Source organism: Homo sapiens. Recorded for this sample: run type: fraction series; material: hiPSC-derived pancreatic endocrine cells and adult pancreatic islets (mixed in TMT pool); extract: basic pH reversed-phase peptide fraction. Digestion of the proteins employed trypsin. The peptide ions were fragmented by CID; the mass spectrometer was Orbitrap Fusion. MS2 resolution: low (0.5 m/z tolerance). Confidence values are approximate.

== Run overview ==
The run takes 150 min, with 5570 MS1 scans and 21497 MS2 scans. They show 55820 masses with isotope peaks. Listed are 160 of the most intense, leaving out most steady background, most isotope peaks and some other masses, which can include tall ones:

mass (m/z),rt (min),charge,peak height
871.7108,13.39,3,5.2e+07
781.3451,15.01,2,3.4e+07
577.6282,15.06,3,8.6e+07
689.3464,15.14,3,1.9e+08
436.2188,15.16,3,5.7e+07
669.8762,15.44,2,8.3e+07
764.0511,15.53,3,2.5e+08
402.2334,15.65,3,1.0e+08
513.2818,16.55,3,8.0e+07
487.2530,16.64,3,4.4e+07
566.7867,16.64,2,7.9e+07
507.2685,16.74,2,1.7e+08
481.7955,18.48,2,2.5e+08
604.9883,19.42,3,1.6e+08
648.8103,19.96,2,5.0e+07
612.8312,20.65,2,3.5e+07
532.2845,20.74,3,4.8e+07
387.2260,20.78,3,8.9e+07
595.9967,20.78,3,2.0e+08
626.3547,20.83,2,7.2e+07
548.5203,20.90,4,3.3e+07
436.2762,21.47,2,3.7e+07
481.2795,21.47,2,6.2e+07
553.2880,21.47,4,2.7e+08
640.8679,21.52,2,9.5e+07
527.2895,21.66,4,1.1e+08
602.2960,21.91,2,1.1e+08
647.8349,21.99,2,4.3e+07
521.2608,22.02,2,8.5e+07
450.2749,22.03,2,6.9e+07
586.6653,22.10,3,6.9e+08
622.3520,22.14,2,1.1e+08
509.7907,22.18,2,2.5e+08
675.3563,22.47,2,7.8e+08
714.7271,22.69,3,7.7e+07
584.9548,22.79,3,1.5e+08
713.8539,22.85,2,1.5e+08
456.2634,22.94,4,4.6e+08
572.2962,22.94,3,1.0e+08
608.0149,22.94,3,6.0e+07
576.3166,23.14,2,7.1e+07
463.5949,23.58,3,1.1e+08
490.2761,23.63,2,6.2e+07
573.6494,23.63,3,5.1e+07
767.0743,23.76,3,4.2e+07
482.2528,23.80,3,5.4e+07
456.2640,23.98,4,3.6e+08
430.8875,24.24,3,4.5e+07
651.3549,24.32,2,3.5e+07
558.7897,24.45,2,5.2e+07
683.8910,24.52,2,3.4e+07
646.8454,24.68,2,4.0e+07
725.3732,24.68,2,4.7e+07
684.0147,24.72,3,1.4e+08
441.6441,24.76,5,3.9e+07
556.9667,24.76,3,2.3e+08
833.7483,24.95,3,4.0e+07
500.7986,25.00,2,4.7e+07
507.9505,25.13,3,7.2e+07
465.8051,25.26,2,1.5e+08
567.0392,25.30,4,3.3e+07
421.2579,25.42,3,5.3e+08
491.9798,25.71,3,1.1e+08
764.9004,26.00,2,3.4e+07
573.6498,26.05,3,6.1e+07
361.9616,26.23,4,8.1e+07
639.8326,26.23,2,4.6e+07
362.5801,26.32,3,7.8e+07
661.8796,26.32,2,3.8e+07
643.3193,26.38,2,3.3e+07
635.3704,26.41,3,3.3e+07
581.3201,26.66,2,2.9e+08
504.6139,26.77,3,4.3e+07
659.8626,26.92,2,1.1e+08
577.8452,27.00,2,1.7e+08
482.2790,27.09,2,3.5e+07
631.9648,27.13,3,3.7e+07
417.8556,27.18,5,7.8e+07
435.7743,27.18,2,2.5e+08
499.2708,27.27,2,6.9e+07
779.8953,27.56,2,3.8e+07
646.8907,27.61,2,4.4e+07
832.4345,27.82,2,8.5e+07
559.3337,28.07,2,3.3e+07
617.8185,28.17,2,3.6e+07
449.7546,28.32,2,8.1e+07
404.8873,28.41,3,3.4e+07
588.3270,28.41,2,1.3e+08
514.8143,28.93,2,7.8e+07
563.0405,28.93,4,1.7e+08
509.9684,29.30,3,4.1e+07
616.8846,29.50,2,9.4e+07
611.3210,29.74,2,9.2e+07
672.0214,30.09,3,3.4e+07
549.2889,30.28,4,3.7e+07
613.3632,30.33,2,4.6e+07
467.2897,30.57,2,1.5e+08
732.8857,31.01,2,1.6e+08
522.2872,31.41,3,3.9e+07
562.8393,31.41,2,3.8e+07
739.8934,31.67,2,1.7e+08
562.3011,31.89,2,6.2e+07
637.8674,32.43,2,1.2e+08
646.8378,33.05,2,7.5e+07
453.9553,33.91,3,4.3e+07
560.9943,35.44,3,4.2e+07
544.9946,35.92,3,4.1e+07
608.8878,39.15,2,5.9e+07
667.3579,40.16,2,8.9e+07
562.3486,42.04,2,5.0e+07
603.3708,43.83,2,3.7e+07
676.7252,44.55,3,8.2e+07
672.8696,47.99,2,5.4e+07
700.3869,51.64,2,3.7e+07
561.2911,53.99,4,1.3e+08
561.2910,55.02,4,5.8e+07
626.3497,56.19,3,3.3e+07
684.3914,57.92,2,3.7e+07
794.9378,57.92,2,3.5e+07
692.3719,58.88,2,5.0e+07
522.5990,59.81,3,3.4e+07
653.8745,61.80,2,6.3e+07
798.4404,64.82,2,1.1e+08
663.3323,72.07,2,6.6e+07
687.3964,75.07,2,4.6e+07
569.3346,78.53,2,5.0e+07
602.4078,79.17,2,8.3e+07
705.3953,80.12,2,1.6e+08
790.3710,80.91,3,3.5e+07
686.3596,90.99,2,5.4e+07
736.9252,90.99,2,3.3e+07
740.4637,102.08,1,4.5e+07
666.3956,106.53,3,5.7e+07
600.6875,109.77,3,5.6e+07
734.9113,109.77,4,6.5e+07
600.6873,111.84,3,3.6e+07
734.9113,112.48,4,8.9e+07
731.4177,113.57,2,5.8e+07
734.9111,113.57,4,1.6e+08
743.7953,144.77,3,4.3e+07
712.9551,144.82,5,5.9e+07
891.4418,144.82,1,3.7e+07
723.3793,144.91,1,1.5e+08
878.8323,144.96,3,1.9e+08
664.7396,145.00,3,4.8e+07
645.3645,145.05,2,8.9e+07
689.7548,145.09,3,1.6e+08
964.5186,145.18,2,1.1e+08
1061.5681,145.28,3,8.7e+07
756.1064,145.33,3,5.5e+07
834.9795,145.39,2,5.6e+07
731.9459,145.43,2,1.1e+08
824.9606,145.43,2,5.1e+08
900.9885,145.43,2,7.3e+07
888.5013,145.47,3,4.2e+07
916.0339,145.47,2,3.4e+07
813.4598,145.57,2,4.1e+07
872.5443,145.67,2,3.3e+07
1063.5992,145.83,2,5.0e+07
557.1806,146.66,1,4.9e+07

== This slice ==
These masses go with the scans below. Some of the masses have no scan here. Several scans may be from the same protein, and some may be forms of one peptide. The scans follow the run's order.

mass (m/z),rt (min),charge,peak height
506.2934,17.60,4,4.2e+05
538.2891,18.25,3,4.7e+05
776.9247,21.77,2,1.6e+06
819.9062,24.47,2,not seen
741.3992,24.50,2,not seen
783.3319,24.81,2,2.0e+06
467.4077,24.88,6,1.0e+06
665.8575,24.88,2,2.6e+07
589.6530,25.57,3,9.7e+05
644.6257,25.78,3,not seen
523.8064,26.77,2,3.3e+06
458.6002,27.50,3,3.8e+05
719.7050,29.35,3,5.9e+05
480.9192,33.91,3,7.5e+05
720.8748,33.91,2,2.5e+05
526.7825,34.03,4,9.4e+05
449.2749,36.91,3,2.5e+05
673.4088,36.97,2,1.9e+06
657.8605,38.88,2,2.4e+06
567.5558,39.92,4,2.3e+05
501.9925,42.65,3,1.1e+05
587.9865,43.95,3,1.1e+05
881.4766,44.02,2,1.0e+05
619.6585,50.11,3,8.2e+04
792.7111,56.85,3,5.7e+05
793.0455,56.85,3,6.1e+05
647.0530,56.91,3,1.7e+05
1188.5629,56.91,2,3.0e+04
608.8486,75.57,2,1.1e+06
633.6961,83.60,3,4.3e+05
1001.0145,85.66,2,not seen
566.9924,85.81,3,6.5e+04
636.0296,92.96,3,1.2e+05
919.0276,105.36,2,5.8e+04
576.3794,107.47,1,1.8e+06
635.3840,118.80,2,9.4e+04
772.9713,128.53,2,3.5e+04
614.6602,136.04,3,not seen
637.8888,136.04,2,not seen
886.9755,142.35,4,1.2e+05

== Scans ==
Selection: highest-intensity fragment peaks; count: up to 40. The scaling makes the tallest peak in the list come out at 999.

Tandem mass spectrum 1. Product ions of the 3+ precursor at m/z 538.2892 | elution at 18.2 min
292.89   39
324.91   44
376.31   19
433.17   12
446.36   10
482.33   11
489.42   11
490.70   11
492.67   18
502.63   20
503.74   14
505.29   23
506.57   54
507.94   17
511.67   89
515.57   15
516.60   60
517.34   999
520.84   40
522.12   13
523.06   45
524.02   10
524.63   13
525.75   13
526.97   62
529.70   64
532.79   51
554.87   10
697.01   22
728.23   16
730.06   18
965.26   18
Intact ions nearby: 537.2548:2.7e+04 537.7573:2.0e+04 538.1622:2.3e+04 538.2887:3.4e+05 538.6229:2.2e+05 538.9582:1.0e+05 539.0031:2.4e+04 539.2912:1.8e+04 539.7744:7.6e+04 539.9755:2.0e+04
What each peak is:
* 324.91 = b3^2+ +[TMT6plex]-RM[Oxidation]D
Peptide call: [TMT6plex]-RM[Oxidation]DAFNQEK[TMT6plex] (confidence 0.90)
Protein: Bridging integrator 3 (BIN3, Q9NQY0)

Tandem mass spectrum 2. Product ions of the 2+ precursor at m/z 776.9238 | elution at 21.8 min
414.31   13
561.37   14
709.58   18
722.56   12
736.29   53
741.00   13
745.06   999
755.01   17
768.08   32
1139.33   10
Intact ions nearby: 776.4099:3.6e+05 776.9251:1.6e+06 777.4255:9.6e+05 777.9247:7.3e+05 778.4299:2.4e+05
What each peak is:
* 561.37 = y3 +NAK[TMT6plex]
* 414.31 = b2 +[TMT6plex]-AL
* 768.08 = precursor-H2O^2+
Peptide call: [TMT6plex]-ALSM[Oxidation]NTENAK[TMT6plex] (confidence 0.60)
Protein: Isoform 6 of Sodium bicarbonate cotransporter 3 (SLC4A7, Q9Y6M7-6) (or a close relative), if the peptide is right

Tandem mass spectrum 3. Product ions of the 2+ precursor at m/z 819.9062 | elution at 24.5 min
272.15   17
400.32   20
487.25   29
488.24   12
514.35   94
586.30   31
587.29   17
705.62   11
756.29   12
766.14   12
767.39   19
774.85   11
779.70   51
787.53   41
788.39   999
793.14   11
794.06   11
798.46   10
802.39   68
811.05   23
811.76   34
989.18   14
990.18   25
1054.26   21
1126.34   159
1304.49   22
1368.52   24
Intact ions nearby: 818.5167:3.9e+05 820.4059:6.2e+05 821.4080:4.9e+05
What each peak is:
* 272.15 = y2 +PR
* 487.25 = b2 +[TMT6plex]-QE
* 586.30 = b3 +V
* 802.39 = a5
* 811.05 = precursor-H2O^2+
Peptide call: [TMT6plex]-QEVPM[Oxidation]YTGSEPR (confidence 0.90)
Protein: Constitutive coactivator of peroxisome proliferator-activated receptor gamma (FAM120B, Q96EK7)

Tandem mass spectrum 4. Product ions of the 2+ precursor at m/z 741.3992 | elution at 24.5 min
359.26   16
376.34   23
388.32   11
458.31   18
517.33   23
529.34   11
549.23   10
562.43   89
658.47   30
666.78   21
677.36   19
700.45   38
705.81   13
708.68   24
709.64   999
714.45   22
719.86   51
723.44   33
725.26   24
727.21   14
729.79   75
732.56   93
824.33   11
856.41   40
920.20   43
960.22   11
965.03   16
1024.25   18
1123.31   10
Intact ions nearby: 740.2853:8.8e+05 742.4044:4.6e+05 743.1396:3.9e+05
What each peak is:
* 376.34 = y1 +K[TMT6plex]
* 562.43 = y3 +SV
* 529.34 = b3 +[TMT6plex]-EVA
* 658.47 = b4 +E
* 732.56 = precursor-H2O^2+
Peptide call: [TMT6plex]-EVAEM[Oxidation]DSVK[TMT6plex] (confidence 0.99)
Protein: Epiplakin (EPPK1, P58107)

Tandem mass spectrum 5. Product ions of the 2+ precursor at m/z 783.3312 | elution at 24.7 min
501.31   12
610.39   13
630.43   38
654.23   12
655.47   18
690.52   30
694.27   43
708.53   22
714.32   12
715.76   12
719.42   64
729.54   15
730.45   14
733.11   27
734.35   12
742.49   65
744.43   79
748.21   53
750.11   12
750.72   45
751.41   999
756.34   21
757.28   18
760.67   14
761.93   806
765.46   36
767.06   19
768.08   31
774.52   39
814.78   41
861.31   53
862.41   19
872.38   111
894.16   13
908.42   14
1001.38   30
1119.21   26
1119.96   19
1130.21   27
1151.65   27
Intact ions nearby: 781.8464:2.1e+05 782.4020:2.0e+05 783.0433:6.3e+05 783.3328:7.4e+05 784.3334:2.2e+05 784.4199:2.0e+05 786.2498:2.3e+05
What each peak is:
* 694.27 = y5
* 872.38 = b5
* 1001.38 = b6 +E
Peptide call: [TMT6plex]-C[Carbamidomethyl]GYFDEEM[Oxidation]NR (confidence 0.90)
Protein: Epiplakin (EPPK1, P58107)

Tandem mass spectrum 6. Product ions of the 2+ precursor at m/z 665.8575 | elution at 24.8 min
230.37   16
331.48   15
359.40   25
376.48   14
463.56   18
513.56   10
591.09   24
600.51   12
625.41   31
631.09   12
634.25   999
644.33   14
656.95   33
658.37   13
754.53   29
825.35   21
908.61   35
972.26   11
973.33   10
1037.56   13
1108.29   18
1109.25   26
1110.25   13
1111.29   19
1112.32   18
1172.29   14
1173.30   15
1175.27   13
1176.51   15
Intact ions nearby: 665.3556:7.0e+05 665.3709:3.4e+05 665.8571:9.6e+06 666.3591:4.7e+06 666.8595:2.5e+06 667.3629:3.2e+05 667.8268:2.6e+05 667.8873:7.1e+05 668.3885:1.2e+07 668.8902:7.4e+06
What each peak is:
* 376.48 = y1 +K[TMT6plex]
* 754.53 = y5
* 656.95 = precursor-H2O^2+
Peptide call: [TMT6plex]-EM[Oxidation]ASGFSK[TMT6plex] (confidence 0.90)
Protein: Membrane-bound acylglycerophosphatidylinositol O-acyltransferase MBOAT7 (MBOAT7, Q96N66)

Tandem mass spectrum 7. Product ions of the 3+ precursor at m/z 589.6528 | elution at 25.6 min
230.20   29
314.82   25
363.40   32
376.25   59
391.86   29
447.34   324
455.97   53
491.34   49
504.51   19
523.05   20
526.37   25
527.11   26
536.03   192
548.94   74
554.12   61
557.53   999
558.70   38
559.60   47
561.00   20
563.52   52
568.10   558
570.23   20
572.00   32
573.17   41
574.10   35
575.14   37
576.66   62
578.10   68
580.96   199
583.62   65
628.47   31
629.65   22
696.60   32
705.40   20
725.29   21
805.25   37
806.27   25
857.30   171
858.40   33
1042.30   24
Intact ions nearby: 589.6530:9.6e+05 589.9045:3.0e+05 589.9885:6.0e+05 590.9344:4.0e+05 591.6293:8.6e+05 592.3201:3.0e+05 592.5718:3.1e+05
What each peak is:
* 376.25 = y1 +K[TMT6plex]
* 491.34 = y2 +D
* 725.29 = y4 +PH
* 391.86 = y5^2+ +G
* 455.97 = y6^2+ +Q
* 857.30 = b7
* 858.40 = b7 iso1
Peptide call: [TMT6plex]-EVGIGGDQGPHDK[TMT6plex] (confidence 0.99)
Protein: DNA-binding protein RFX5 (RFX5, P48382)

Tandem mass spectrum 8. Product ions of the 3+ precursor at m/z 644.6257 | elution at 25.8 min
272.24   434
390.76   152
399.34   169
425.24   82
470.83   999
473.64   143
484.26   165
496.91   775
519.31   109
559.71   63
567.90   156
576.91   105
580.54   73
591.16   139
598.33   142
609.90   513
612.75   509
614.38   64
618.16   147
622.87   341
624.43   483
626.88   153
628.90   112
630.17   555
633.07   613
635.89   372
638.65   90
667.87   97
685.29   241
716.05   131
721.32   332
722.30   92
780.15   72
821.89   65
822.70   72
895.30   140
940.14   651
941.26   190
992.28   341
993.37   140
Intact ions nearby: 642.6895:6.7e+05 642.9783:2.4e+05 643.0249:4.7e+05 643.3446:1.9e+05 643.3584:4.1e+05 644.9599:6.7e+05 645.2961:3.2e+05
What each peak is:
* 272.24 = y2 +PR
* 484.26 = y4 +PD
* 598.33 = y5 +N
* 685.29 = y6 +S
* 895.30 = y8 +PL
* 992.28 = y9 +P
* 496.91 = y9^2+
* 576.91 = y10^2+ +C[Carbamidomethyl]
* 780.15 = b4
* 940.14 = b5 +C[Carbamidomethyl]
* 519.31 = b6^2+ +P
* 624.43 = b8^2+ +PL
* 667.87 = b9^2+ +S
* 716.05 = b10-H2O^2+
* 821.89 = b12-H2O^2+
* 390.76 = y7-H2O^2+ or b4^2+
* 567.90 = b7^2+ or y10-H2O^2+
* 638.65 = precursor-H2O^3+
* 941.26 = b5 iso1
* 993.37 = y9 iso1
Peptide call: [TMT6plex]-EM[Oxidation]C[Carbamidomethyl]NC[Carbamidomethyl]PPLSNPDPR (confidence 0.99)
Protein: Metalloendopeptidase OMA1, mitochondrial (OMA1, Q96E52)

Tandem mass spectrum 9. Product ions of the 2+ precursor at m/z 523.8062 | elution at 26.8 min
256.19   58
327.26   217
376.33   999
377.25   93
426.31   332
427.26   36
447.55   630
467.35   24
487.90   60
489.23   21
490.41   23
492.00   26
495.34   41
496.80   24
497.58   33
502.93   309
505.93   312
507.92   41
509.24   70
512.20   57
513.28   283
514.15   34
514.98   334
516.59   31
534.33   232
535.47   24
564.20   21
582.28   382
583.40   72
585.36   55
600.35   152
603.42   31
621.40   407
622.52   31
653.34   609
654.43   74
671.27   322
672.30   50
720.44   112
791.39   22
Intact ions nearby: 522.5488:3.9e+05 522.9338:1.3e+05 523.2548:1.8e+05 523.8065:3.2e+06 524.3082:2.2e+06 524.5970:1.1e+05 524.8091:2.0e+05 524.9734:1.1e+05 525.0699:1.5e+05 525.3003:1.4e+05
What each peak is:
* 376.33 = y1 +K[TMT6plex]
* 447.55 = y2 +A
* 534.33 = y3 +S
* 621.40 = y4 +S
* 720.44 = y5 +V
* 467.35 = y8^2+ +AAA
* 256.19 = b3 +[Acetyl]-AAA
* 327.26 = b4 +A
* 426.31 = b5 +V
* 513.28 = b6 +S
* 600.35 = b7 +S
* 671.27 = b8 +A
* 603.42 = y4-H2O
* 495.34 = b6-H2O
* 653.34 = b8-H2O
* 514.98 = precursor-H2O^2+
* 377.25 = y1 iso1
* 427.26 = b5 iso1
* 514.15 = b6 iso1
* 535.47 = y3 iso1
* 622.52 = y4 iso1
* 654.43 = b8-H2O iso1
* 672.30 = b8 iso1
Peptide call: [Acetyl]-AAAAVSSAK[TMT6plex] (confidence 0.99)
Protein: 5-formyltetrahydrofolate cyclo-ligase (MTHFS, P49914)

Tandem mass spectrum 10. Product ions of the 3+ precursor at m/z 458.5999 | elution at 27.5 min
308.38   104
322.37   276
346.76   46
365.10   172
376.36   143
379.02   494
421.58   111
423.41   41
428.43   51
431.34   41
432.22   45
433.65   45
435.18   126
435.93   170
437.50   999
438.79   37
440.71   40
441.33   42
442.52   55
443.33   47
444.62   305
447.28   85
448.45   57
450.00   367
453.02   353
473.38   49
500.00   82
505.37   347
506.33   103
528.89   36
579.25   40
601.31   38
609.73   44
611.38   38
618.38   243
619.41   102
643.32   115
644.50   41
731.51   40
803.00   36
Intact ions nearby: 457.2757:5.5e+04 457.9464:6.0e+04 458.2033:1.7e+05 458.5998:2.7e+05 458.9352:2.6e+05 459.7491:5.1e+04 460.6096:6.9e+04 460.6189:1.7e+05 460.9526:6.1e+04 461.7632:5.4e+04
What each peak is:
* 376.36 = y1 +K[TMT6plex]
* 505.37 = y2 +E
* 618.38 = y3 +I
* 731.51 = y4 +L
* 643.32 = b3 +[TMT6plex]-M[Oxidation]EH
* 322.37 = b3^2+
* 379.02 = b4^2+ +L
* 500.00 = b6^2+ +IE
* 435.18 = b5^2+ or y5^2+
* 453.02 = precursor-H2O^3+
* 619.41 = y3 iso1
* 644.50 = b3 iso1
Peptide call: [TMT6plex]-M[Oxidation]EHLIEK[TMT6plex] (confidence 0.99)
Protein: Tuftelin (TUFT1, Q9NNX1)

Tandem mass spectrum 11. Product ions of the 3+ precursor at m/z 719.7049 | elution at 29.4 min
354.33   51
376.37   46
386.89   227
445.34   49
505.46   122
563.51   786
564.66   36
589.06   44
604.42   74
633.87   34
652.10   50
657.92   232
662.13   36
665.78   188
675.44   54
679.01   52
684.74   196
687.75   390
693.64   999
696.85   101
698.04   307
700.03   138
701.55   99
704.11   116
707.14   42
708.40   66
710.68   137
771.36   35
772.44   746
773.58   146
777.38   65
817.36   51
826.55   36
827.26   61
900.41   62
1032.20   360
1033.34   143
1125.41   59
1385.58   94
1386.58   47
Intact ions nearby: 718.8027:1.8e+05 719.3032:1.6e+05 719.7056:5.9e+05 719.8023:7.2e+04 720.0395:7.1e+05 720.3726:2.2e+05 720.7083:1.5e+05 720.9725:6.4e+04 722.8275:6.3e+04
What each peak is:
* 376.37 = y1 +K[TMT6plex]
* 505.46 = y2 +E
* 604.42 = y3 +V
* 675.44 = y4 +A
* 772.44 = y5 +P
* 386.89 = y5^2+
* 1125.41 = y9
* 563.51 = y9^2+
* 445.34 = b2 +[TMT6plex]-QS
* 817.36 = b5 +PDC[Carbamidomethyl]
* 1032.20 = b7 +SQ
* 657.92 = b10^2+ +PQG
* 1385.58 = b11 +A
* 693.64 = b11^2+
* 777.38 = b13^2+ +PA
* 684.74 = b11-H2O^2+ or b11-NH3^2+
* 773.58 = y5 iso1
* 1033.34 = b7 iso1
* 1386.58 = b11 iso1
Peptide call: [TMT6plex]-QSPDC[Carbamidomethyl]SQPQGAPAVEK[TMT6plex] (confidence 0.99)
Protein: Zinc finger protein 445 (ZNF445, P59923)

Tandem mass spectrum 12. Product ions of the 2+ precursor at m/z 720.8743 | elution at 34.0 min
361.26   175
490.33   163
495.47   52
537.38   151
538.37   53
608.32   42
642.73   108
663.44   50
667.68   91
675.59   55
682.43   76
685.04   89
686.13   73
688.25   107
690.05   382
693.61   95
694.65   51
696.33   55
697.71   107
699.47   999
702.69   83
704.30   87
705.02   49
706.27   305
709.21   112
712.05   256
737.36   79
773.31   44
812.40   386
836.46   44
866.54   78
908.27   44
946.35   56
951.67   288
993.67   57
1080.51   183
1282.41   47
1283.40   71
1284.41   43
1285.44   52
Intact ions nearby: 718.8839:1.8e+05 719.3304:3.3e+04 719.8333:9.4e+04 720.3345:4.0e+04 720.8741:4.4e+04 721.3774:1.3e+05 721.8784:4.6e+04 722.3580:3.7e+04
What each peak is:
* 361.26 = y2 +WR
* 490.33 = y3 +E
* 704.30 = y5 +VD
* 946.35 = y7 +LE
* 495.47 = b2 +[TMT6plex]-HQ
* 608.32 = b3 +L
* 737.36 = b4 +E
* 836.46 = b5 +V
* 951.67 = b6 +D
* 1080.51 = b7 +E
* 712.05 = precursor-H2O^2+
Peptide call: [TMT6plex]-HQLEVDEWR (confidence 0.99)
Protein: RUS family member 1 (RUSF1, Q96GQ5)

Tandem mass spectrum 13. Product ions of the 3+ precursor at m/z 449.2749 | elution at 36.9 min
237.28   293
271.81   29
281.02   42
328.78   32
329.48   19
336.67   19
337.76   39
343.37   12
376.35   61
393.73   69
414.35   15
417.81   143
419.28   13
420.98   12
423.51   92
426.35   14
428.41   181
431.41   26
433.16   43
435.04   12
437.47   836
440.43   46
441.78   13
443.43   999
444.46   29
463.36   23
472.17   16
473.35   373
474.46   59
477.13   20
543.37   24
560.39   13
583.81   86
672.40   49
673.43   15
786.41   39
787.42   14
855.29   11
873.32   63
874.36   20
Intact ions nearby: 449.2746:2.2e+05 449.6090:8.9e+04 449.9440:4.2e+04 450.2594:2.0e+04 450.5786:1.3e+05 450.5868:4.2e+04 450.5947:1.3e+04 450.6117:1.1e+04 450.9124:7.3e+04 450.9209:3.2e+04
What each peak is:
* 376.35 = y1 +K[TMT6plex]
* 473.35 = y2 +P
* 237.28 = y2^2+
* 337.76 = y4^2+ +NS
* 672.40 = b4
* 786.41 = b5 +N
* 437.47 = b6^2+ +S
* 428.41 = b6-H2O^2+
* 443.43 = precursor-H2O^3+
* 474.46 = y2 iso1
* 673.43 = b4 iso1
* 787.42 = b5 iso1
Peptide call: [TMT6plex]-LTVENSPK[TMT6plex] (confidence 0.90)

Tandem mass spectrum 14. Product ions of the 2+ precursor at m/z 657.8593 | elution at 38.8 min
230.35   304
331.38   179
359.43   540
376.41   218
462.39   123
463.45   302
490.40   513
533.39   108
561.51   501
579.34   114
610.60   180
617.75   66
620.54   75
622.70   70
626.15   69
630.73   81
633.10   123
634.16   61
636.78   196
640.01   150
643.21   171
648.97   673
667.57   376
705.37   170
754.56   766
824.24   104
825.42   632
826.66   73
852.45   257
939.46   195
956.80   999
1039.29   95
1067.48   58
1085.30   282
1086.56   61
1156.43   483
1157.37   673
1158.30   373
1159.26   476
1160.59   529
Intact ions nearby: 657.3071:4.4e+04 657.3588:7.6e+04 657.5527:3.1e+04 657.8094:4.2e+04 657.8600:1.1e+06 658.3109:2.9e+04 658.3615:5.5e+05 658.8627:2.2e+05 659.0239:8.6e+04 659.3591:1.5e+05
What each peak is:
* 376.41 = y1 +K[TMT6plex]
* 463.45 = y2 +S
* 610.60 = y3 +F
* 667.57 = y4 +G
* 754.56 = y5 +S
* 825.42 = y6 +A
* 956.80 = y7 +M
* 359.43 = b1 +[TMT6plex]-E
* 490.40 = b2 +M
* 561.51 = b3 +A
* 705.37 = b5 +SG
* 852.45 = b6 +F
* 939.46 = b7 +S
* 331.38 = a1
* 462.39 = a2
* 533.39 = a3
* 620.54 = a4
* 648.97 = precursor-H2O^2+
Peptide call: [TMT6plex]-EMASGFSK[TMT6plex] (confidence 0.99)
Protein: Membrane-bound acylglycerophosphatidylinositol O-acyltransferase MBOAT7 (MBOAT7, Q96N66)

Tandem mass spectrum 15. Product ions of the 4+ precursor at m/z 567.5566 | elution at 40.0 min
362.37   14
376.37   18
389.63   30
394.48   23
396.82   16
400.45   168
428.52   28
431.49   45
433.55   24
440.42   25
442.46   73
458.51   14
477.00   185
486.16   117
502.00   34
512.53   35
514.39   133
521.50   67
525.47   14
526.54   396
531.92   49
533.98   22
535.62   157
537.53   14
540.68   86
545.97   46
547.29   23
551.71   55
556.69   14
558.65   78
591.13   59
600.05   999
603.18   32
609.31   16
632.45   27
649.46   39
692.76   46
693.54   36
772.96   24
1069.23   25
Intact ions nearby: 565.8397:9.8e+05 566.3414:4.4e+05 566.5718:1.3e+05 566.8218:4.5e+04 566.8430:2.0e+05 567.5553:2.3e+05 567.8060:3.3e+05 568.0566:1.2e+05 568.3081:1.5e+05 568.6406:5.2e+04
What each peak is:
* 502.00 = y7^2+
* 600.05 = y9^2+ +PV
* 400.45 = y9^3+
* 649.46 = y10^2+ +V
* 772.96 = y12^2+ +C[Carbamidomethyl]S
* 609.31 = b3 +[TMT6plex]-HLE
* 442.46 = b6^2+ +GGC[Carbamidomethyl]
* 486.16 = b7^2+ +S
* 535.62 = b8^2+ +V
* 477.00 = b7-H2O^2+
* 526.54 = b8-H2O^2+
Peptide call: [TMT6plex]-HLEGGC[Carbamidomethyl]SVPVAVHTAM[Oxidation]K[TMT6plex] (confidence 0.99)
Protein: Porphobilinogen deaminase (HMBS, P08397)

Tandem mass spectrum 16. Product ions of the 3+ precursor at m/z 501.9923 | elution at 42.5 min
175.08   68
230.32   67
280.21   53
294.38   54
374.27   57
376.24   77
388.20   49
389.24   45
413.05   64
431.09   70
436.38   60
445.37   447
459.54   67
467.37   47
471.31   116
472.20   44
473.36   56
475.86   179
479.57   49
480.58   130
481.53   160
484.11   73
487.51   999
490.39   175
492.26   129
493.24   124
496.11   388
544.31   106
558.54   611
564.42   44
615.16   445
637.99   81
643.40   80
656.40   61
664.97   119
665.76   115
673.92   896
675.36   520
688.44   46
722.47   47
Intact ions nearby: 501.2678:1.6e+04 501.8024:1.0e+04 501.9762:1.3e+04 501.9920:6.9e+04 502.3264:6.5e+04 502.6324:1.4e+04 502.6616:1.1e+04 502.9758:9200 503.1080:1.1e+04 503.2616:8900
What each peak is:
* 175.08 = y1 +R
* 459.54 = y8^2+
* 294.38 = b1^2+ +[TMT6plex]-K[TMT6plex]
* 445.37 = b4^2+ +STN
* 558.54 = b6^2+ +LL
* 615.16 = b7^2+ +L
* 496.11 = precursor-H2O^3+
Peptide call: [TMT6plex]-K[TMT6plex]STNLLLTR (confidence 0.95)
Protein: Exocyst complex component 6 (EXOC6, Q8TAG9) (or a close relative)

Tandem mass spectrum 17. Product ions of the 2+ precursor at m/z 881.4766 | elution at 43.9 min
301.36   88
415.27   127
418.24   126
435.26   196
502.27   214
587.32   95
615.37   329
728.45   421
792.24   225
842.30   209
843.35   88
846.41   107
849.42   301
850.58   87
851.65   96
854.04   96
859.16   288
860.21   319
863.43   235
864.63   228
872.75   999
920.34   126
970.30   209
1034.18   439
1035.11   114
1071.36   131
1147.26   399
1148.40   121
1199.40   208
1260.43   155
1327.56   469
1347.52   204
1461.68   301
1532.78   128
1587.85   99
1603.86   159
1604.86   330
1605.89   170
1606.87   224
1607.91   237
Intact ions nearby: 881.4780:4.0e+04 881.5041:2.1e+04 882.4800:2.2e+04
What each peak is:
* 435.26 = y3 +PYR
* 792.24 = y6 +TQQ
* 920.34 = y7 +Q
* 1034.18 = y8 +N
* 1147.26 = y9 +L
* 1260.43 = y10 +L
* 1347.52 = y11 +S
* 1461.68 = y12 +N
* 415.27 = b2 +[TMT6plex]-AN
* 502.27 = b3 +S
* 615.37 = b4 +L
* 728.45 = b5 +L
* 842.30 = b6 +N
* 970.30 = b7 +Q
* 1071.36 = b8 +T
* 1199.40 = b9 +Q
* 1327.56 = b10 +Q
* 1587.85 = b12 +PY
* 587.32 = a4
* 872.75 = precursor-H2O^2+
* 843.35 = b6 iso1
* 1035.11 = y8 iso1
* 1148.40 = y9 iso1
Peptide call: [TMT6plex]-ANSLLNQTQQPYR (confidence 0.99)
Protein: Progesterone-induced-blocking factor 1 (PIBF1, Q8WXW3)

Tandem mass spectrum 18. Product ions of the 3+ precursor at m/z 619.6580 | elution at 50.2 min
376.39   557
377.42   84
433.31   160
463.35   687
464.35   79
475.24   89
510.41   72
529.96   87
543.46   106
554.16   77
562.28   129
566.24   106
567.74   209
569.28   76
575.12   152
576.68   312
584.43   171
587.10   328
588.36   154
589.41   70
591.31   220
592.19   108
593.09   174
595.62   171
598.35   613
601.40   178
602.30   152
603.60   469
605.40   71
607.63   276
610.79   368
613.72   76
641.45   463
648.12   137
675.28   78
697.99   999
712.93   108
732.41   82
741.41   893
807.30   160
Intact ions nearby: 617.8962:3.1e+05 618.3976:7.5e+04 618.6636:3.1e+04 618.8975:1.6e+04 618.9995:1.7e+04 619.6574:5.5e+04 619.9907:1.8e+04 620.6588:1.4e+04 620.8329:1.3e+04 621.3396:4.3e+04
What each peak is:
* 376.39 = y1 +K[TMT6plex]
* 463.35 = y2 +S
* 807.30 = b5
* 641.45 = b9^2+
* 697.99 = b10^2+ +I
* 741.41 = b11^2+ +S
* 510.41 = b7-H2O^2+
* 732.41 = b11-H2O^2+
* 576.68 = b8^2+ or y3
* 613.72 = precursor-H2O^3+
* 377.42 = y1 iso1
Peptide call: [TMT6plex]-DM[Oxidation]TTITEDEISK[TMT6plex] (confidence 0.99)
Protein: Splicing factor Cactin (CACTIN, Q8WUQ7)

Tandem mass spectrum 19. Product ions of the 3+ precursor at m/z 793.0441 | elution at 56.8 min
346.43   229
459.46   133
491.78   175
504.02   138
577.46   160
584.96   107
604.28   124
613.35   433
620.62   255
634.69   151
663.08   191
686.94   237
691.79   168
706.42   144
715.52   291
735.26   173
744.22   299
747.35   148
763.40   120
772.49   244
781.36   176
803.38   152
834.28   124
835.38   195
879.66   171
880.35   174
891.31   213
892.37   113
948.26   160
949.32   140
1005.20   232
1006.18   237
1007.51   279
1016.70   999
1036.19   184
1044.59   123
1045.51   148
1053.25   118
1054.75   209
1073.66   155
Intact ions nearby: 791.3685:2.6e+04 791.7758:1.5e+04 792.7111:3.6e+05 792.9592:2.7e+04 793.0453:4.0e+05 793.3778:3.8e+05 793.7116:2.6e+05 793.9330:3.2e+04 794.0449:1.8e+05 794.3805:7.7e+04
What each peak is:
* 747.35 = y7
* 834.28 = y8 +S
* 948.26 = y10 +GG
* 1005.20 = y11 +G
* 613.35 = b11^2+
* 686.94 = b12^2+ +F
* 715.52 = b13^2+ +G
* 772.49 = b15^2+ +GG
* 1016.70 = b19^2+
* 1073.66 = b21^2+ +GG
* 604.28 = b11-H2O^2+
* 706.42 = b13-H2O^2+
* 763.40 = b15-H2O^2+
* 1007.51 = b19-H2O^2+
* 744.22 = y16^2+ or b14^2+
* 891.31 = y9 or b7
Peptide call: [TMT6plex]-LQ[Deamidated]SSSASYGGGFGGGSC[Carbamidomethyl]QLGGGR (confidence 0.25) / [TMT6plex]-LQSSSASYGGGFGGGSC[Carbamidomethyl]QLGGGR isolated at M+1 (confidence 0.25) / [TMT6plex]-LQSSSASYGGGFGGGSC[Carbamidomethyl]Q[Deamidated]LGGGR (confidence 0.05)
Protein: Keratin, type I cytoskeletal 13 (KRT13, P13646) (or a close relative), a common contaminant, if the peptide is right

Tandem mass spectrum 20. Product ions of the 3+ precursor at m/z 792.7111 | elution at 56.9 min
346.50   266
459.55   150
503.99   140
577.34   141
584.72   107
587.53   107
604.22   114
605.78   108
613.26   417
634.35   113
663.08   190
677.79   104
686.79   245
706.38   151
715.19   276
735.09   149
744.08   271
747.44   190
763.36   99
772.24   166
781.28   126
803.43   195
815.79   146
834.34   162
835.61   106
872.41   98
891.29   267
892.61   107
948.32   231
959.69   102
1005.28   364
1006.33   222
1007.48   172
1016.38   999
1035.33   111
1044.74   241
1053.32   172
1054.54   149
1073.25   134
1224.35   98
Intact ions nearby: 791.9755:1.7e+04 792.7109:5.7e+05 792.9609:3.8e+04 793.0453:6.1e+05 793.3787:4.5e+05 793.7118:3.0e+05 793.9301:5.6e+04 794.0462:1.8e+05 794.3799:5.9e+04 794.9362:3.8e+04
What each peak is:
* 587.53 = y6
* 747.44 = y7 +C[Carbamidomethyl]
* 834.34 = y8 +S
* 891.29 = y9 +G
* 948.32 = y10 +G
* 1005.28 = y11 +G
* 744.08 = y16^2+
* 803.43 = b6
* 1053.32 = b8 +SY
* 613.26 = b11^2+ +GGG
* 686.79 = b12^2+ +F
* 772.24 = b15^2+ +GGG
* 815.79 = b16^2+ +S
* 959.69 = b18^2+ +C[Carbamidomethyl]Q
* 1016.38 = b19^2+ +L
* 1044.74 = b20^2+ +G
* 1073.25 = b21^2+ +G
* 872.41 = b7-H2O
* 715.19 = b13^2+ or b5-NH3
* 1006.33 = y11 iso1
Peptide call: [TMT6plex]-LQSSSASYGGGFGGGSC[Carbamidomethyl]QLGGGR (confidence 0.99)
Protein: Keratin, type I cytoskeletal 13 (KRT13, P13646) (or a close relative), a common contaminant

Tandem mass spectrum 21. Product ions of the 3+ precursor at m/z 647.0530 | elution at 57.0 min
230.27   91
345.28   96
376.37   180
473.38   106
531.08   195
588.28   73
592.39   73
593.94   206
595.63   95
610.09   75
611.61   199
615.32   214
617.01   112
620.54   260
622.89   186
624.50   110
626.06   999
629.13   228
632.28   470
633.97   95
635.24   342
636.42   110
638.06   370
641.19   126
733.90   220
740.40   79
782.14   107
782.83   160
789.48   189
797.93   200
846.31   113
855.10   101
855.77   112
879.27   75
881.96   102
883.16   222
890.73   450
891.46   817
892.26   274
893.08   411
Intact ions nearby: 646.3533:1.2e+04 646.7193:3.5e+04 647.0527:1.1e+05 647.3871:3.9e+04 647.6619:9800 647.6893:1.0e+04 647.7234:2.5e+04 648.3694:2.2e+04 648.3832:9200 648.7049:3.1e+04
What each peak is:
* 376.37 = y1 +K[TMT6plex]
* 531.08 = y5^2+
* 595.63 = y6^2+ +E
* 797.93 = y9^2+ +QYN
* 345.28 = b1 +[TMT6plex]-D
* 473.38 = b2 +Q
* 879.27 = b5 +YNE
* 782.83 = b9^2+
* 733.90 = y8^2+ or y2
* 641.19 = precursor-H2O^3+
Peptide call: [TMT6plex]-DQYNETLLK[TMT6plex]K[TMT6plex] (confidence 0.99)
Protein: Exocyst complex component 6 (EXOC6, Q8TAG9)

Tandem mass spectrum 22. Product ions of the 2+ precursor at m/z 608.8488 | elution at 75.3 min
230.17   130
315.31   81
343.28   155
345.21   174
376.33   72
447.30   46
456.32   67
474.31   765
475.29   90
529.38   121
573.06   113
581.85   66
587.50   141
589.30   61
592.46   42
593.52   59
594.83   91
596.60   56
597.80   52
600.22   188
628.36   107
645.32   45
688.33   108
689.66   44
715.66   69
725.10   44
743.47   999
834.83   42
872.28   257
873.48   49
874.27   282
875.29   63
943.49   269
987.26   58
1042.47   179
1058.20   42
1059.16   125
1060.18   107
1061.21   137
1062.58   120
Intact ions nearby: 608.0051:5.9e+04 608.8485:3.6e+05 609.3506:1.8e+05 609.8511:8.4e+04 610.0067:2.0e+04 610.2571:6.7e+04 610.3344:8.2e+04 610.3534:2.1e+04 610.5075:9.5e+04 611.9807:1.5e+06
What each peak is:
* 345.21 = y3 +AVR
* 474.31 = y4 +E
* 589.30 = y5 +D
* 688.33 = y6 +V
* 874.27 = y7 +W
* 343.28 = b1 +[TMT6plex]-L
* 529.38 = b2 +W
* 628.36 = b3 +V
* 743.47 = b4 +D
* 872.28 = b5 +E
* 943.49 = b6 +A
* 1042.47 = b7 +V
* 456.32 = y4-H2O
* 315.31 = a1
* 475.29 = y4 iso1
* 873.48 = b5 iso1
* 875.29 = y7 iso1
Peptide call: [TMT6plex]-LWVDEAVR (confidence 0.99)
Protein: Epiplakin (EPPK1, P58107)

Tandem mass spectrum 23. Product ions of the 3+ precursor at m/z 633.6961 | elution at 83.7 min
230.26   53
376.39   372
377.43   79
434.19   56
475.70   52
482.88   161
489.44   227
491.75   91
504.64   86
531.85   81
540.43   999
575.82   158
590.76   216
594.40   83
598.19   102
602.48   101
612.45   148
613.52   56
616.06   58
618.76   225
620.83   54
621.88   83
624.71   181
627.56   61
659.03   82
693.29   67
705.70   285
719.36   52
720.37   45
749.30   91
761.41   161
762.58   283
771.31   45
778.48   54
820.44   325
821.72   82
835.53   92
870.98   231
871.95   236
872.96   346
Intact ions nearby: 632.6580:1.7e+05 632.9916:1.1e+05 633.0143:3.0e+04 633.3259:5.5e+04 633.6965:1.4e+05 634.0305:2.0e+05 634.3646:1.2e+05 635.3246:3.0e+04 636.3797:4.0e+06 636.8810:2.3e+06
What each peak is:
* 376.39 = y1 +K[TMT6plex]
* 489.44 = y2 +I
* 820.44 = y5 +AIF
* 778.48 = y11^2+
* 594.40 = b3 +[TMT6plex]-NSY
* 482.88 = b6^2+ +VRD
* 540.43 = b7^2+ +D
* 575.82 = b8^2+ +A
* 762.58 = b11^2+ +IFI
* 377.43 = y1 iso1
Peptide call: [TMT6plex]-NSYVRDDAIFIK[TMT6plex] (confidence 0.99)
Protein: TNF receptor-associated factor 2 (TRAF2, Q12933)

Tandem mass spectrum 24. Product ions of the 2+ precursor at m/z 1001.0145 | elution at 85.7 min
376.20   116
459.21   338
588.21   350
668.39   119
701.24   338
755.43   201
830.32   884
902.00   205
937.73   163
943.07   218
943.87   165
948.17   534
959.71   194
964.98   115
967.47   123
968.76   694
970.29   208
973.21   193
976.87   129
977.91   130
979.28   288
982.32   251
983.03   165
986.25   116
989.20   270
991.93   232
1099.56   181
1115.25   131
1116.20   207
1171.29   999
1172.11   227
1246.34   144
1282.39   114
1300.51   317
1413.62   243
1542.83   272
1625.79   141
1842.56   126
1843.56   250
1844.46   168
What each peak is:
* 376.20 = y1 +K[TMT6plex]
* 668.39 = y3 +YE
* 755.43 = y4 +S
* 973.21 = y6 +AF
* 1171.29 = y8 +PT
* 1300.51 = y9 +E
* 1413.62 = y10 +I
* 1542.83 = y11 +E
* 459.21 = b2 +[TMT6plex]-ND
* 588.21 = b3 +E
* 701.24 = b4 +I
* 830.32 = b5 +E
* 1099.56 = b8 +PTA
* 1246.34 = b9 +F
* 1625.79 = b12 +SYE
* 991.93 = precursor-H2O^2+
* 1172.11 = y8 iso1
Peptide call: [TMT6plex]-NDEIEPTAFSYEK[TMT6plex] (confidence 0.99)
Protein: 1-phosphatidylinositol 4,5-bisphosphate phosphodiesterase beta-4 (PLCB4, Q15147)

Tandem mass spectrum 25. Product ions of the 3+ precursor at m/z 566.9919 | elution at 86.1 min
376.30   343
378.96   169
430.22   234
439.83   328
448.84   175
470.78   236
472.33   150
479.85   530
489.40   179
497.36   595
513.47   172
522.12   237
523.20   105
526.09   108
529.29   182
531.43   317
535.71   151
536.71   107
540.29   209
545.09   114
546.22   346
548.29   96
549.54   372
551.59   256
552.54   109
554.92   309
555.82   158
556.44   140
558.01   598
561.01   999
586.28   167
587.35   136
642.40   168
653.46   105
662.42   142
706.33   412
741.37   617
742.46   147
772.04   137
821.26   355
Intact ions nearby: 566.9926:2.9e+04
What each peak is:
* 376.30 = y1 +K[TMT6plex]
* 489.40 = y2 +I
* 706.33 = y4 +GC[Carbamidomethyl]
* 821.26 = y5 +N[Deamidated]
* 479.85 = y6^2+ +H
* 586.28 = y8^2+ +LV
* 642.40 = b4
* 741.37 = b5 +V
* 439.83 = b6^2+ +H
* 497.36 = b7^2+ +N[Deamidated]
* 526.09 = b8^2+ +G
* 662.42 = b10^2+ +C[Carbamidomethyl]I
* 472.33 = y2-NH3
* 653.46 = b10-H2O^2+
* 529.29 = b3 or y7^2+
* 561.01 = precursor-H2O^3+
* 742.46 = b5 iso1
Peptide call: [TMT6plex]-LGELVHN[Deamidated]GC[Carbamidomethyl]IK[TMT6plex] (confidence 0.99)
Protein: Chromodomain-helicase-DNA-binding protein 1 (CHD1, O14646)

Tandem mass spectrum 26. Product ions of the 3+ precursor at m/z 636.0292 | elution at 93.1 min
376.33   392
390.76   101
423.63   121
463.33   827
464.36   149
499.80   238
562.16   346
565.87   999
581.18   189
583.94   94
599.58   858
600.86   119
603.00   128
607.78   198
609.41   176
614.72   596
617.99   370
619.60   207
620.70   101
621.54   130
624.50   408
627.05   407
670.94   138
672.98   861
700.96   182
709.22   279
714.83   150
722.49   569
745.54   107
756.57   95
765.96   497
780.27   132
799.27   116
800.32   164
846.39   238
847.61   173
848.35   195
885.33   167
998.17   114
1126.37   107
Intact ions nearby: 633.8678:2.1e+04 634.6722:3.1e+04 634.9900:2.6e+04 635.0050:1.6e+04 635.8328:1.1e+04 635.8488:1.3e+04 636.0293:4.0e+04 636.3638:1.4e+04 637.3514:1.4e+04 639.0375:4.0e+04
What each peak is:
* 376.33 = y1 +K[TMT6plex]
* 463.33 = y2 +S
* 562.16 = y3 +V
* 709.22 = y4 +M[Oxidation]
* 780.27 = y5 +A
* 390.76 = y5^2+
* 756.57 = b5
* 885.33 = b6 +E
* 499.80 = b7^2+ +I
* 599.58 = b9^2+ +QA
* 672.98 = b10^2+ +M[Oxidation]
* 722.49 = b11^2+ +V
* 765.96 = b12^2+ +S
* 464.36 = y2 iso1
Peptide call: [TMT6plex]-GIVEQEIQAM[Oxidation]VSK[TMT6plex] (confidence 0.99)
Protein: Huntingtin (HTT, P42858)

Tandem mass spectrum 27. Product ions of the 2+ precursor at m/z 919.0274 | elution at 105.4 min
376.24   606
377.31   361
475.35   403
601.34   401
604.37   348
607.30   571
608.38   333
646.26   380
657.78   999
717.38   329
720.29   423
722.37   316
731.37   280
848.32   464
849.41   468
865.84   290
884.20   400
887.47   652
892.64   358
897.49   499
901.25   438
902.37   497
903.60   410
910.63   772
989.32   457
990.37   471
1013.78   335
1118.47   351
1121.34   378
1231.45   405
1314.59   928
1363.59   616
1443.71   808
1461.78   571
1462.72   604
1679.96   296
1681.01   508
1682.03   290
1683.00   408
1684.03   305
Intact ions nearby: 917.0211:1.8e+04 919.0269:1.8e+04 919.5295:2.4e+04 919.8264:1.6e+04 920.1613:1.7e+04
What each peak is:
* 376.24 = y1 +K[TMT6plex]
* 475.35 = y2 +V
* 604.37 = y3 +E
* 717.38 = y4 +L
* 902.37 = y6 +GQ
* 989.32 = y7 +S
* 731.37 = y11^2+
* 607.30 = b3 +[TMT6plex]-FTE
* 720.29 = b4 +L
* 848.32 = b5 +Q
* 1461.78 = b11
* 1443.71 = b11-H2O or y11-NH3
* 1462.72 = b11 iso1
Peptide call: [TMT6plex]-FTELQSGQLEVK[TMT6plex] (confidence 0.99)
Protein: Anosmin-1 (ANOS1, P23352)

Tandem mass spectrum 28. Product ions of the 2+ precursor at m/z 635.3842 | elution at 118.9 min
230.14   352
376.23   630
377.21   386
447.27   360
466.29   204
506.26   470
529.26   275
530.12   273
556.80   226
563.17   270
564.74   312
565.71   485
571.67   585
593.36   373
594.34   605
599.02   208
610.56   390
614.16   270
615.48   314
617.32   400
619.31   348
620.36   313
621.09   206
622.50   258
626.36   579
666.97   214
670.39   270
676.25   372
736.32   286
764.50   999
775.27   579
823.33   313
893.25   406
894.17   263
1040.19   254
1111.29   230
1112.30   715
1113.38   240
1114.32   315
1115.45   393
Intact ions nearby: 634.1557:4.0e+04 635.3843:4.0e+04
What each peak is:
* 376.23 = y1 +K[TMT6plex]
* 447.27 = y2 +A
* 594.34 = y3 +F
* 764.50 = y5 +GL
* 506.26 = b2 +[TMT6plex]-FE
* 563.17 = b3 +G
* 676.25 = b4 +L
* 823.33 = b5 +F
* 626.36 = precursor-H2O^2+
Peptide call: [TMT6plex]-FEGLFAK[TMT6plex] (confidence 0.99)
Protein: Phospholipid-transporting ATPase ABCA3 (ABCA3, Q99758)

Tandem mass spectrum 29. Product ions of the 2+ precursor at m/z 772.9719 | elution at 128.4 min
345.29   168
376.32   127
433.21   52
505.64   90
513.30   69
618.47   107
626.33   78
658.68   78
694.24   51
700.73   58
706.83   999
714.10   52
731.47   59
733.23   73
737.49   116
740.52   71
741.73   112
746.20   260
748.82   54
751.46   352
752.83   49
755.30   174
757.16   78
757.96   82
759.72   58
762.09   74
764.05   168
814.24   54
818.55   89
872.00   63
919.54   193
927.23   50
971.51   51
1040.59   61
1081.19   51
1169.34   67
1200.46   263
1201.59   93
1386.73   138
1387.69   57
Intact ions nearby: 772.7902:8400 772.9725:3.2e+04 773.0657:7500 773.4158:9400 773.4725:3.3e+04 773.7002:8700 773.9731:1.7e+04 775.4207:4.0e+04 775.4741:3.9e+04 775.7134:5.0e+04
What each peak is:
* 376.32 = y1 +K[TMT6plex]
* 618.47 = y3 +LE
* 731.47 = y4 +I
* 818.55 = y5 +S
* 919.54 = y6 +T
* 1200.46 = y9 +PAI
* 345.29 = b1 +[TMT6plex]-D
* 513.30 = b3 +PA
* 626.33 = b4 +I
* 1040.59 = b8
* 764.05 = precursor-H2O^2+
* 1201.59 = y9 iso1
Peptide call: [TMT6plex]-DPAITSILEK[TMT6plex] (confidence 0.99)
Protein: Carboxypeptidase A4 (CPA4, Q9UI42)

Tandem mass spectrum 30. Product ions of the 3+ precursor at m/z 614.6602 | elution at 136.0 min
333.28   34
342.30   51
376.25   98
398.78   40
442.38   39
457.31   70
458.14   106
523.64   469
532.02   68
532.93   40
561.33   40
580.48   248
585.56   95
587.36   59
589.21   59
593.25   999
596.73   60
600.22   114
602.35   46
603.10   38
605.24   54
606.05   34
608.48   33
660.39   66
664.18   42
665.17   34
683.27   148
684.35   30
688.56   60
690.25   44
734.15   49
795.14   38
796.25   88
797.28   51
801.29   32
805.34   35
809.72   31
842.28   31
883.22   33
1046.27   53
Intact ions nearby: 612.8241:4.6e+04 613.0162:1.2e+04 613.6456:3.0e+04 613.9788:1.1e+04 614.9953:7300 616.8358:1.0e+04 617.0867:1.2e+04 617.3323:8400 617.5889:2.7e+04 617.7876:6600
What each peak is:
* 376.25 = y1 +K[TMT6plex]
* 683.27 = y3 +C[Carbamidomethyl]F
* 796.25 = y4 +L
* 883.22 = b6
* 442.38 = b6^2+
* 523.64 = b7^2+ +Y
* 580.48 = b8^2+ +L
* 660.39 = b9^2+ +C[Carbamidomethyl]
* 684.35 = y3 iso1
* 797.28 = y4 iso1
Peptide call: [TMT6plex]-GTFYQGYLC[Carbamidomethyl]FK[TMT6plex] (confidence 0.85)
Protein: Guanine nucleotide exchange factor VAV3 (VAV3, Q9UKW4)

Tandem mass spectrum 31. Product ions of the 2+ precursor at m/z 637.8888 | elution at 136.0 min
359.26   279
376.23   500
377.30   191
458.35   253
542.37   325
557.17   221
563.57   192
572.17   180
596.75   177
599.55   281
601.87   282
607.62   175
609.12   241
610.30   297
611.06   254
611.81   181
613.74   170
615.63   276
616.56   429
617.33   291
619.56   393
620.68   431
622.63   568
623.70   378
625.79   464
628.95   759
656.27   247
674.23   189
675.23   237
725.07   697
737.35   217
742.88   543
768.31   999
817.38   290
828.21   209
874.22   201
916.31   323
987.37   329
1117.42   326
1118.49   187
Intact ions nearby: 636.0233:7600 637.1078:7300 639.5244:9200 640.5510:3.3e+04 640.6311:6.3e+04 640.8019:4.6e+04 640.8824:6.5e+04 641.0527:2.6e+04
What each peak is:
* 619.56 = y5
* 817.38 = y7 +VV
* 916.31 = y8 +V
* 359.26 = b1 +[TMT6plex]-E
* 458.35 = b2 +V
* 557.17 = b3 +V
* 656.27 = b4 +V
* 874.22 = b6 +SM
* 987.37 = b7 +L
* 628.95 = precursor-H2O^2+
Peptide call: [TMT6plex]-EVVVSMLLR (confidence 0.98)
Protein: Huntingtin (HTT, P42858)

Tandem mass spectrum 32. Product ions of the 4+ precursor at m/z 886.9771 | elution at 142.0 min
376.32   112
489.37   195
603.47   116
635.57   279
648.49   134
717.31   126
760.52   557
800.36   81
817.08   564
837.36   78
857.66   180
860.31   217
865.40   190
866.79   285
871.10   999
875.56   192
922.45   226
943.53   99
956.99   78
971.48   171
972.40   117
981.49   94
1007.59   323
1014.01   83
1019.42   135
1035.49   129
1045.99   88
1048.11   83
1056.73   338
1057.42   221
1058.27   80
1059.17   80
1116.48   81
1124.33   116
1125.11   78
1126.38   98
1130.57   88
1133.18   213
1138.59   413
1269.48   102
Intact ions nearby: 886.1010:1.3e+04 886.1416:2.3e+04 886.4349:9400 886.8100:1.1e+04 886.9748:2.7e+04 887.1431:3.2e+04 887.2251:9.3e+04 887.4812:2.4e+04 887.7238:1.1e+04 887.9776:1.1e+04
What each peak is:
* 376.32 = y1 +K[TMT6plex]
* 489.37 = y2 +L
* 1035.49 = y7
* 1269.48 = y9 +PH
* 635.57 = y9^2+
* 956.99 = y15^2+
* 760.52 = b9^2+
* 817.08 = b10^2+ +I
* 865.40 = b11^2+ +P
* 922.45 = b12^2+ +N
* 1007.59 = b14^2+ +VA
* 1056.73 = b15^2+ +V
* 1138.59 = b16^2+ +Y
* 837.36 = b18^3+ +PH
* 875.56 = b19^3+ +N
* 981.49 = b22^3+ +GM[Oxidation]I
* 1048.11 = b15-H2O^2+
* 717.31 = b4 or y4
* 943.53 = b21^3+ or y21^3+
Peptide call: [TMT6plex]-IDC[Carbamidomethyl]VSK[TMT6plex]NEDIPNVAVYPHNGM[Oxidation]IDLK[TMT6plex] (confidence 0.99)
Protein: Sodium/potassium-transporting ATPase subunit beta-3 (ATP1B3, P54709)

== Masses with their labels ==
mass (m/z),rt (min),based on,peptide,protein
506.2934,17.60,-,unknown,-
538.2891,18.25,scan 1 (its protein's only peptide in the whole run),[TMT6plex]-RM[Oxidation]DAFNQEK[TMT6plex],BIN3 (rests on one peptide)
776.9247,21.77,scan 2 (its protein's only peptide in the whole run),[TMT6plex]-ALSM[Oxidation]NTENAK[TMT6plex] (uncertain),"SLC4A7 (or a close relative), if the peptide is right (rests on one peptide)"
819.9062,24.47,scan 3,[TMT6plex]-QEVPM[Oxidation]YTGSEPR,FAM120B
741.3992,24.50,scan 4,[TMT6plex]-EVAEM[Oxidation]DSVK[TMT6plex],EPPK1
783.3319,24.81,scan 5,[TMT6plex]-C[Carbamidomethyl]GYFDEEM[Oxidation]NR,EPPK1
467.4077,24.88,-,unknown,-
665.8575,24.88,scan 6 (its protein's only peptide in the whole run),[TMT6plex]-EM[Oxidation]ASGFSK[TMT6plex],MBOAT7 (rests on one peptide)
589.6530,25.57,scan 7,[TMT6plex]-EVGIGGDQGPHDK[TMT6plex],RFX5
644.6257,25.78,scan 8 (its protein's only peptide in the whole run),[TMT6plex]-EM[Oxidation]C[Carbamidomethyl]NC[Carbamidomethyl]PPLSNPDPR,OMA1 (rests on one peptide)
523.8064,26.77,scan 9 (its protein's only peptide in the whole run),[Acetyl]-AAAAVSSAK[TMT6plex],MTHFS (rests on one peptide)
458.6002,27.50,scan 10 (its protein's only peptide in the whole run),[TMT6plex]-M[Oxidation]EHLIEK[TMT6plex],TUFT1 (rests on one peptide)
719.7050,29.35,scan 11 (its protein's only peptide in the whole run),[TMT6plex]-QSPDC[Carbamidomethyl]SQPQGAPAVEK[TMT6plex],ZNF445 (rests on one peptide)
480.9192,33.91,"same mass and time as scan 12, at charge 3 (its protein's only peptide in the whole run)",[TMT6plex]-HQLEVDEWR,RUSF1 (rests on one peptide)
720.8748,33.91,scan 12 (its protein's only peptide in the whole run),[TMT6plex]-HQLEVDEWR,RUSF1 (rests on one peptide)
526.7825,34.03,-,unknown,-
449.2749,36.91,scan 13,[TMT6plex]-LTVENSPK[TMT6plex],-
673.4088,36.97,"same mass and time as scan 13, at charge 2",[TMT6plex]-LTVENSPK[TMT6plex],-
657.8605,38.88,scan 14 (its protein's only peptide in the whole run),[TMT6plex]-EMASGFSK[TMT6plex],MBOAT7 (rests on one peptide)
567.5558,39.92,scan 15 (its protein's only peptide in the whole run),[TMT6plex]-HLEGGC[Carbamidomethyl]SVPVAVHTAM[Oxidation]K[TMT6plex],HMBS (rests on one peptide)
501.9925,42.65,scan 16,[TMT6plex]-K[TMT6plex]STNLLLTR,EXOC6 (or a close relative)
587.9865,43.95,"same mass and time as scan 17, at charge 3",[TMT6plex]-ANSLLNQTQQPYR,PIBF1
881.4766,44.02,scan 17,[TMT6plex]-ANSLLNQTQQPYR,PIBF1
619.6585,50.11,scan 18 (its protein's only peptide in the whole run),[TMT6plex]-DM[Oxidation]TTITEDEISK[TMT6plex],CACTIN (rests on one peptide)
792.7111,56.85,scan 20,[TMT6plex]-LQSSSASYGGGFGGGSC[Carbamidomethyl]QLGGGR,"KRT13 (or a close relative), a contaminant"
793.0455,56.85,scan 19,[TMT6plex]-LQ[Deamidated]SSSASYGGGFGGGSC[Carbamidomethyl]QLGGGR (only a guess),"KRT13 (or a close relative), a contaminant, if the peptide is right"
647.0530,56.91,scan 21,[TMT6plex]-DQYNETLLK[TMT6plex]K[TMT6plex],EXOC6
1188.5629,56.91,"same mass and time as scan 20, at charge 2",[TMT6plex]-LQSSSASYGGGFGGGSC[Carbamidomethyl]QLGGGR,"KRT13 (or a close relative), a contaminant"
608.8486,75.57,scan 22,[TMT6plex]-LWVDEAVR,EPPK1
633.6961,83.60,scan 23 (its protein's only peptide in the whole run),[TMT6plex]-NSYVRDDAIFIK[TMT6plex],TRAF2 (rests on one peptide)
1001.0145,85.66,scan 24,[TMT6plex]-NDEIEPTAFSYEK[TMT6plex],PLCB4
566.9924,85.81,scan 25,[TMT6plex]-LGELVHN[Deamidated]GC[Carbamidomethyl]IK[TMT6plex],CHD1
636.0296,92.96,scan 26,[TMT6plex]-GIVEQEIQAM[Oxidation]VSK[TMT6plex],HTT
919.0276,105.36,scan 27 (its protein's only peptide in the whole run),[TMT6plex]-FTELQSGQLEVK[TMT6plex],ANOS1 (rests on one peptide)
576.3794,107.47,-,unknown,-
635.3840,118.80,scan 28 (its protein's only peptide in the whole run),[TMT6plex]-FEGLFAK[TMT6plex],ABCA3 (rests on one peptide)
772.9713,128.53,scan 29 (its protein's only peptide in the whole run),[TMT6plex]-DPAITSILEK[TMT6plex],CPA4 (rests on one peptide)
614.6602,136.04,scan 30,[TMT6plex]-GTFYQGYLC[Carbamidomethyl]FK[TMT6plex],VAV3
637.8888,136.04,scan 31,[TMT6plex]-EVVVSMLLR,HTT
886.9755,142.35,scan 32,[TMT6plex]-IDC[Carbamidomethyl]VSK[TMT6plex]NEDIPNVAVYPHNGM[Oxidation]IDLK[TMT6plex],ATP1B3

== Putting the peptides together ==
- Scans 4, 5 and 22: 3 peptides of Epiplakin (EPPK1, P58107). These scans cover residues 337-344, 1556-1564 and 1707-1716 of its 5088 residues.
- Scans 16 and 21: 2 peptides of Exocyst complex component 6 (EXOC6, Q8TAG9). These scans cover residues 422-431 and 519-527 of its 804 residues. 1 of the peptides could also come from a close relative.
- Scans 26 and 31: 2 peptides of Huntingtin (HTT, P42858). These scans cover residues 1569-1577 and 2552-2564 of its 3142 residues.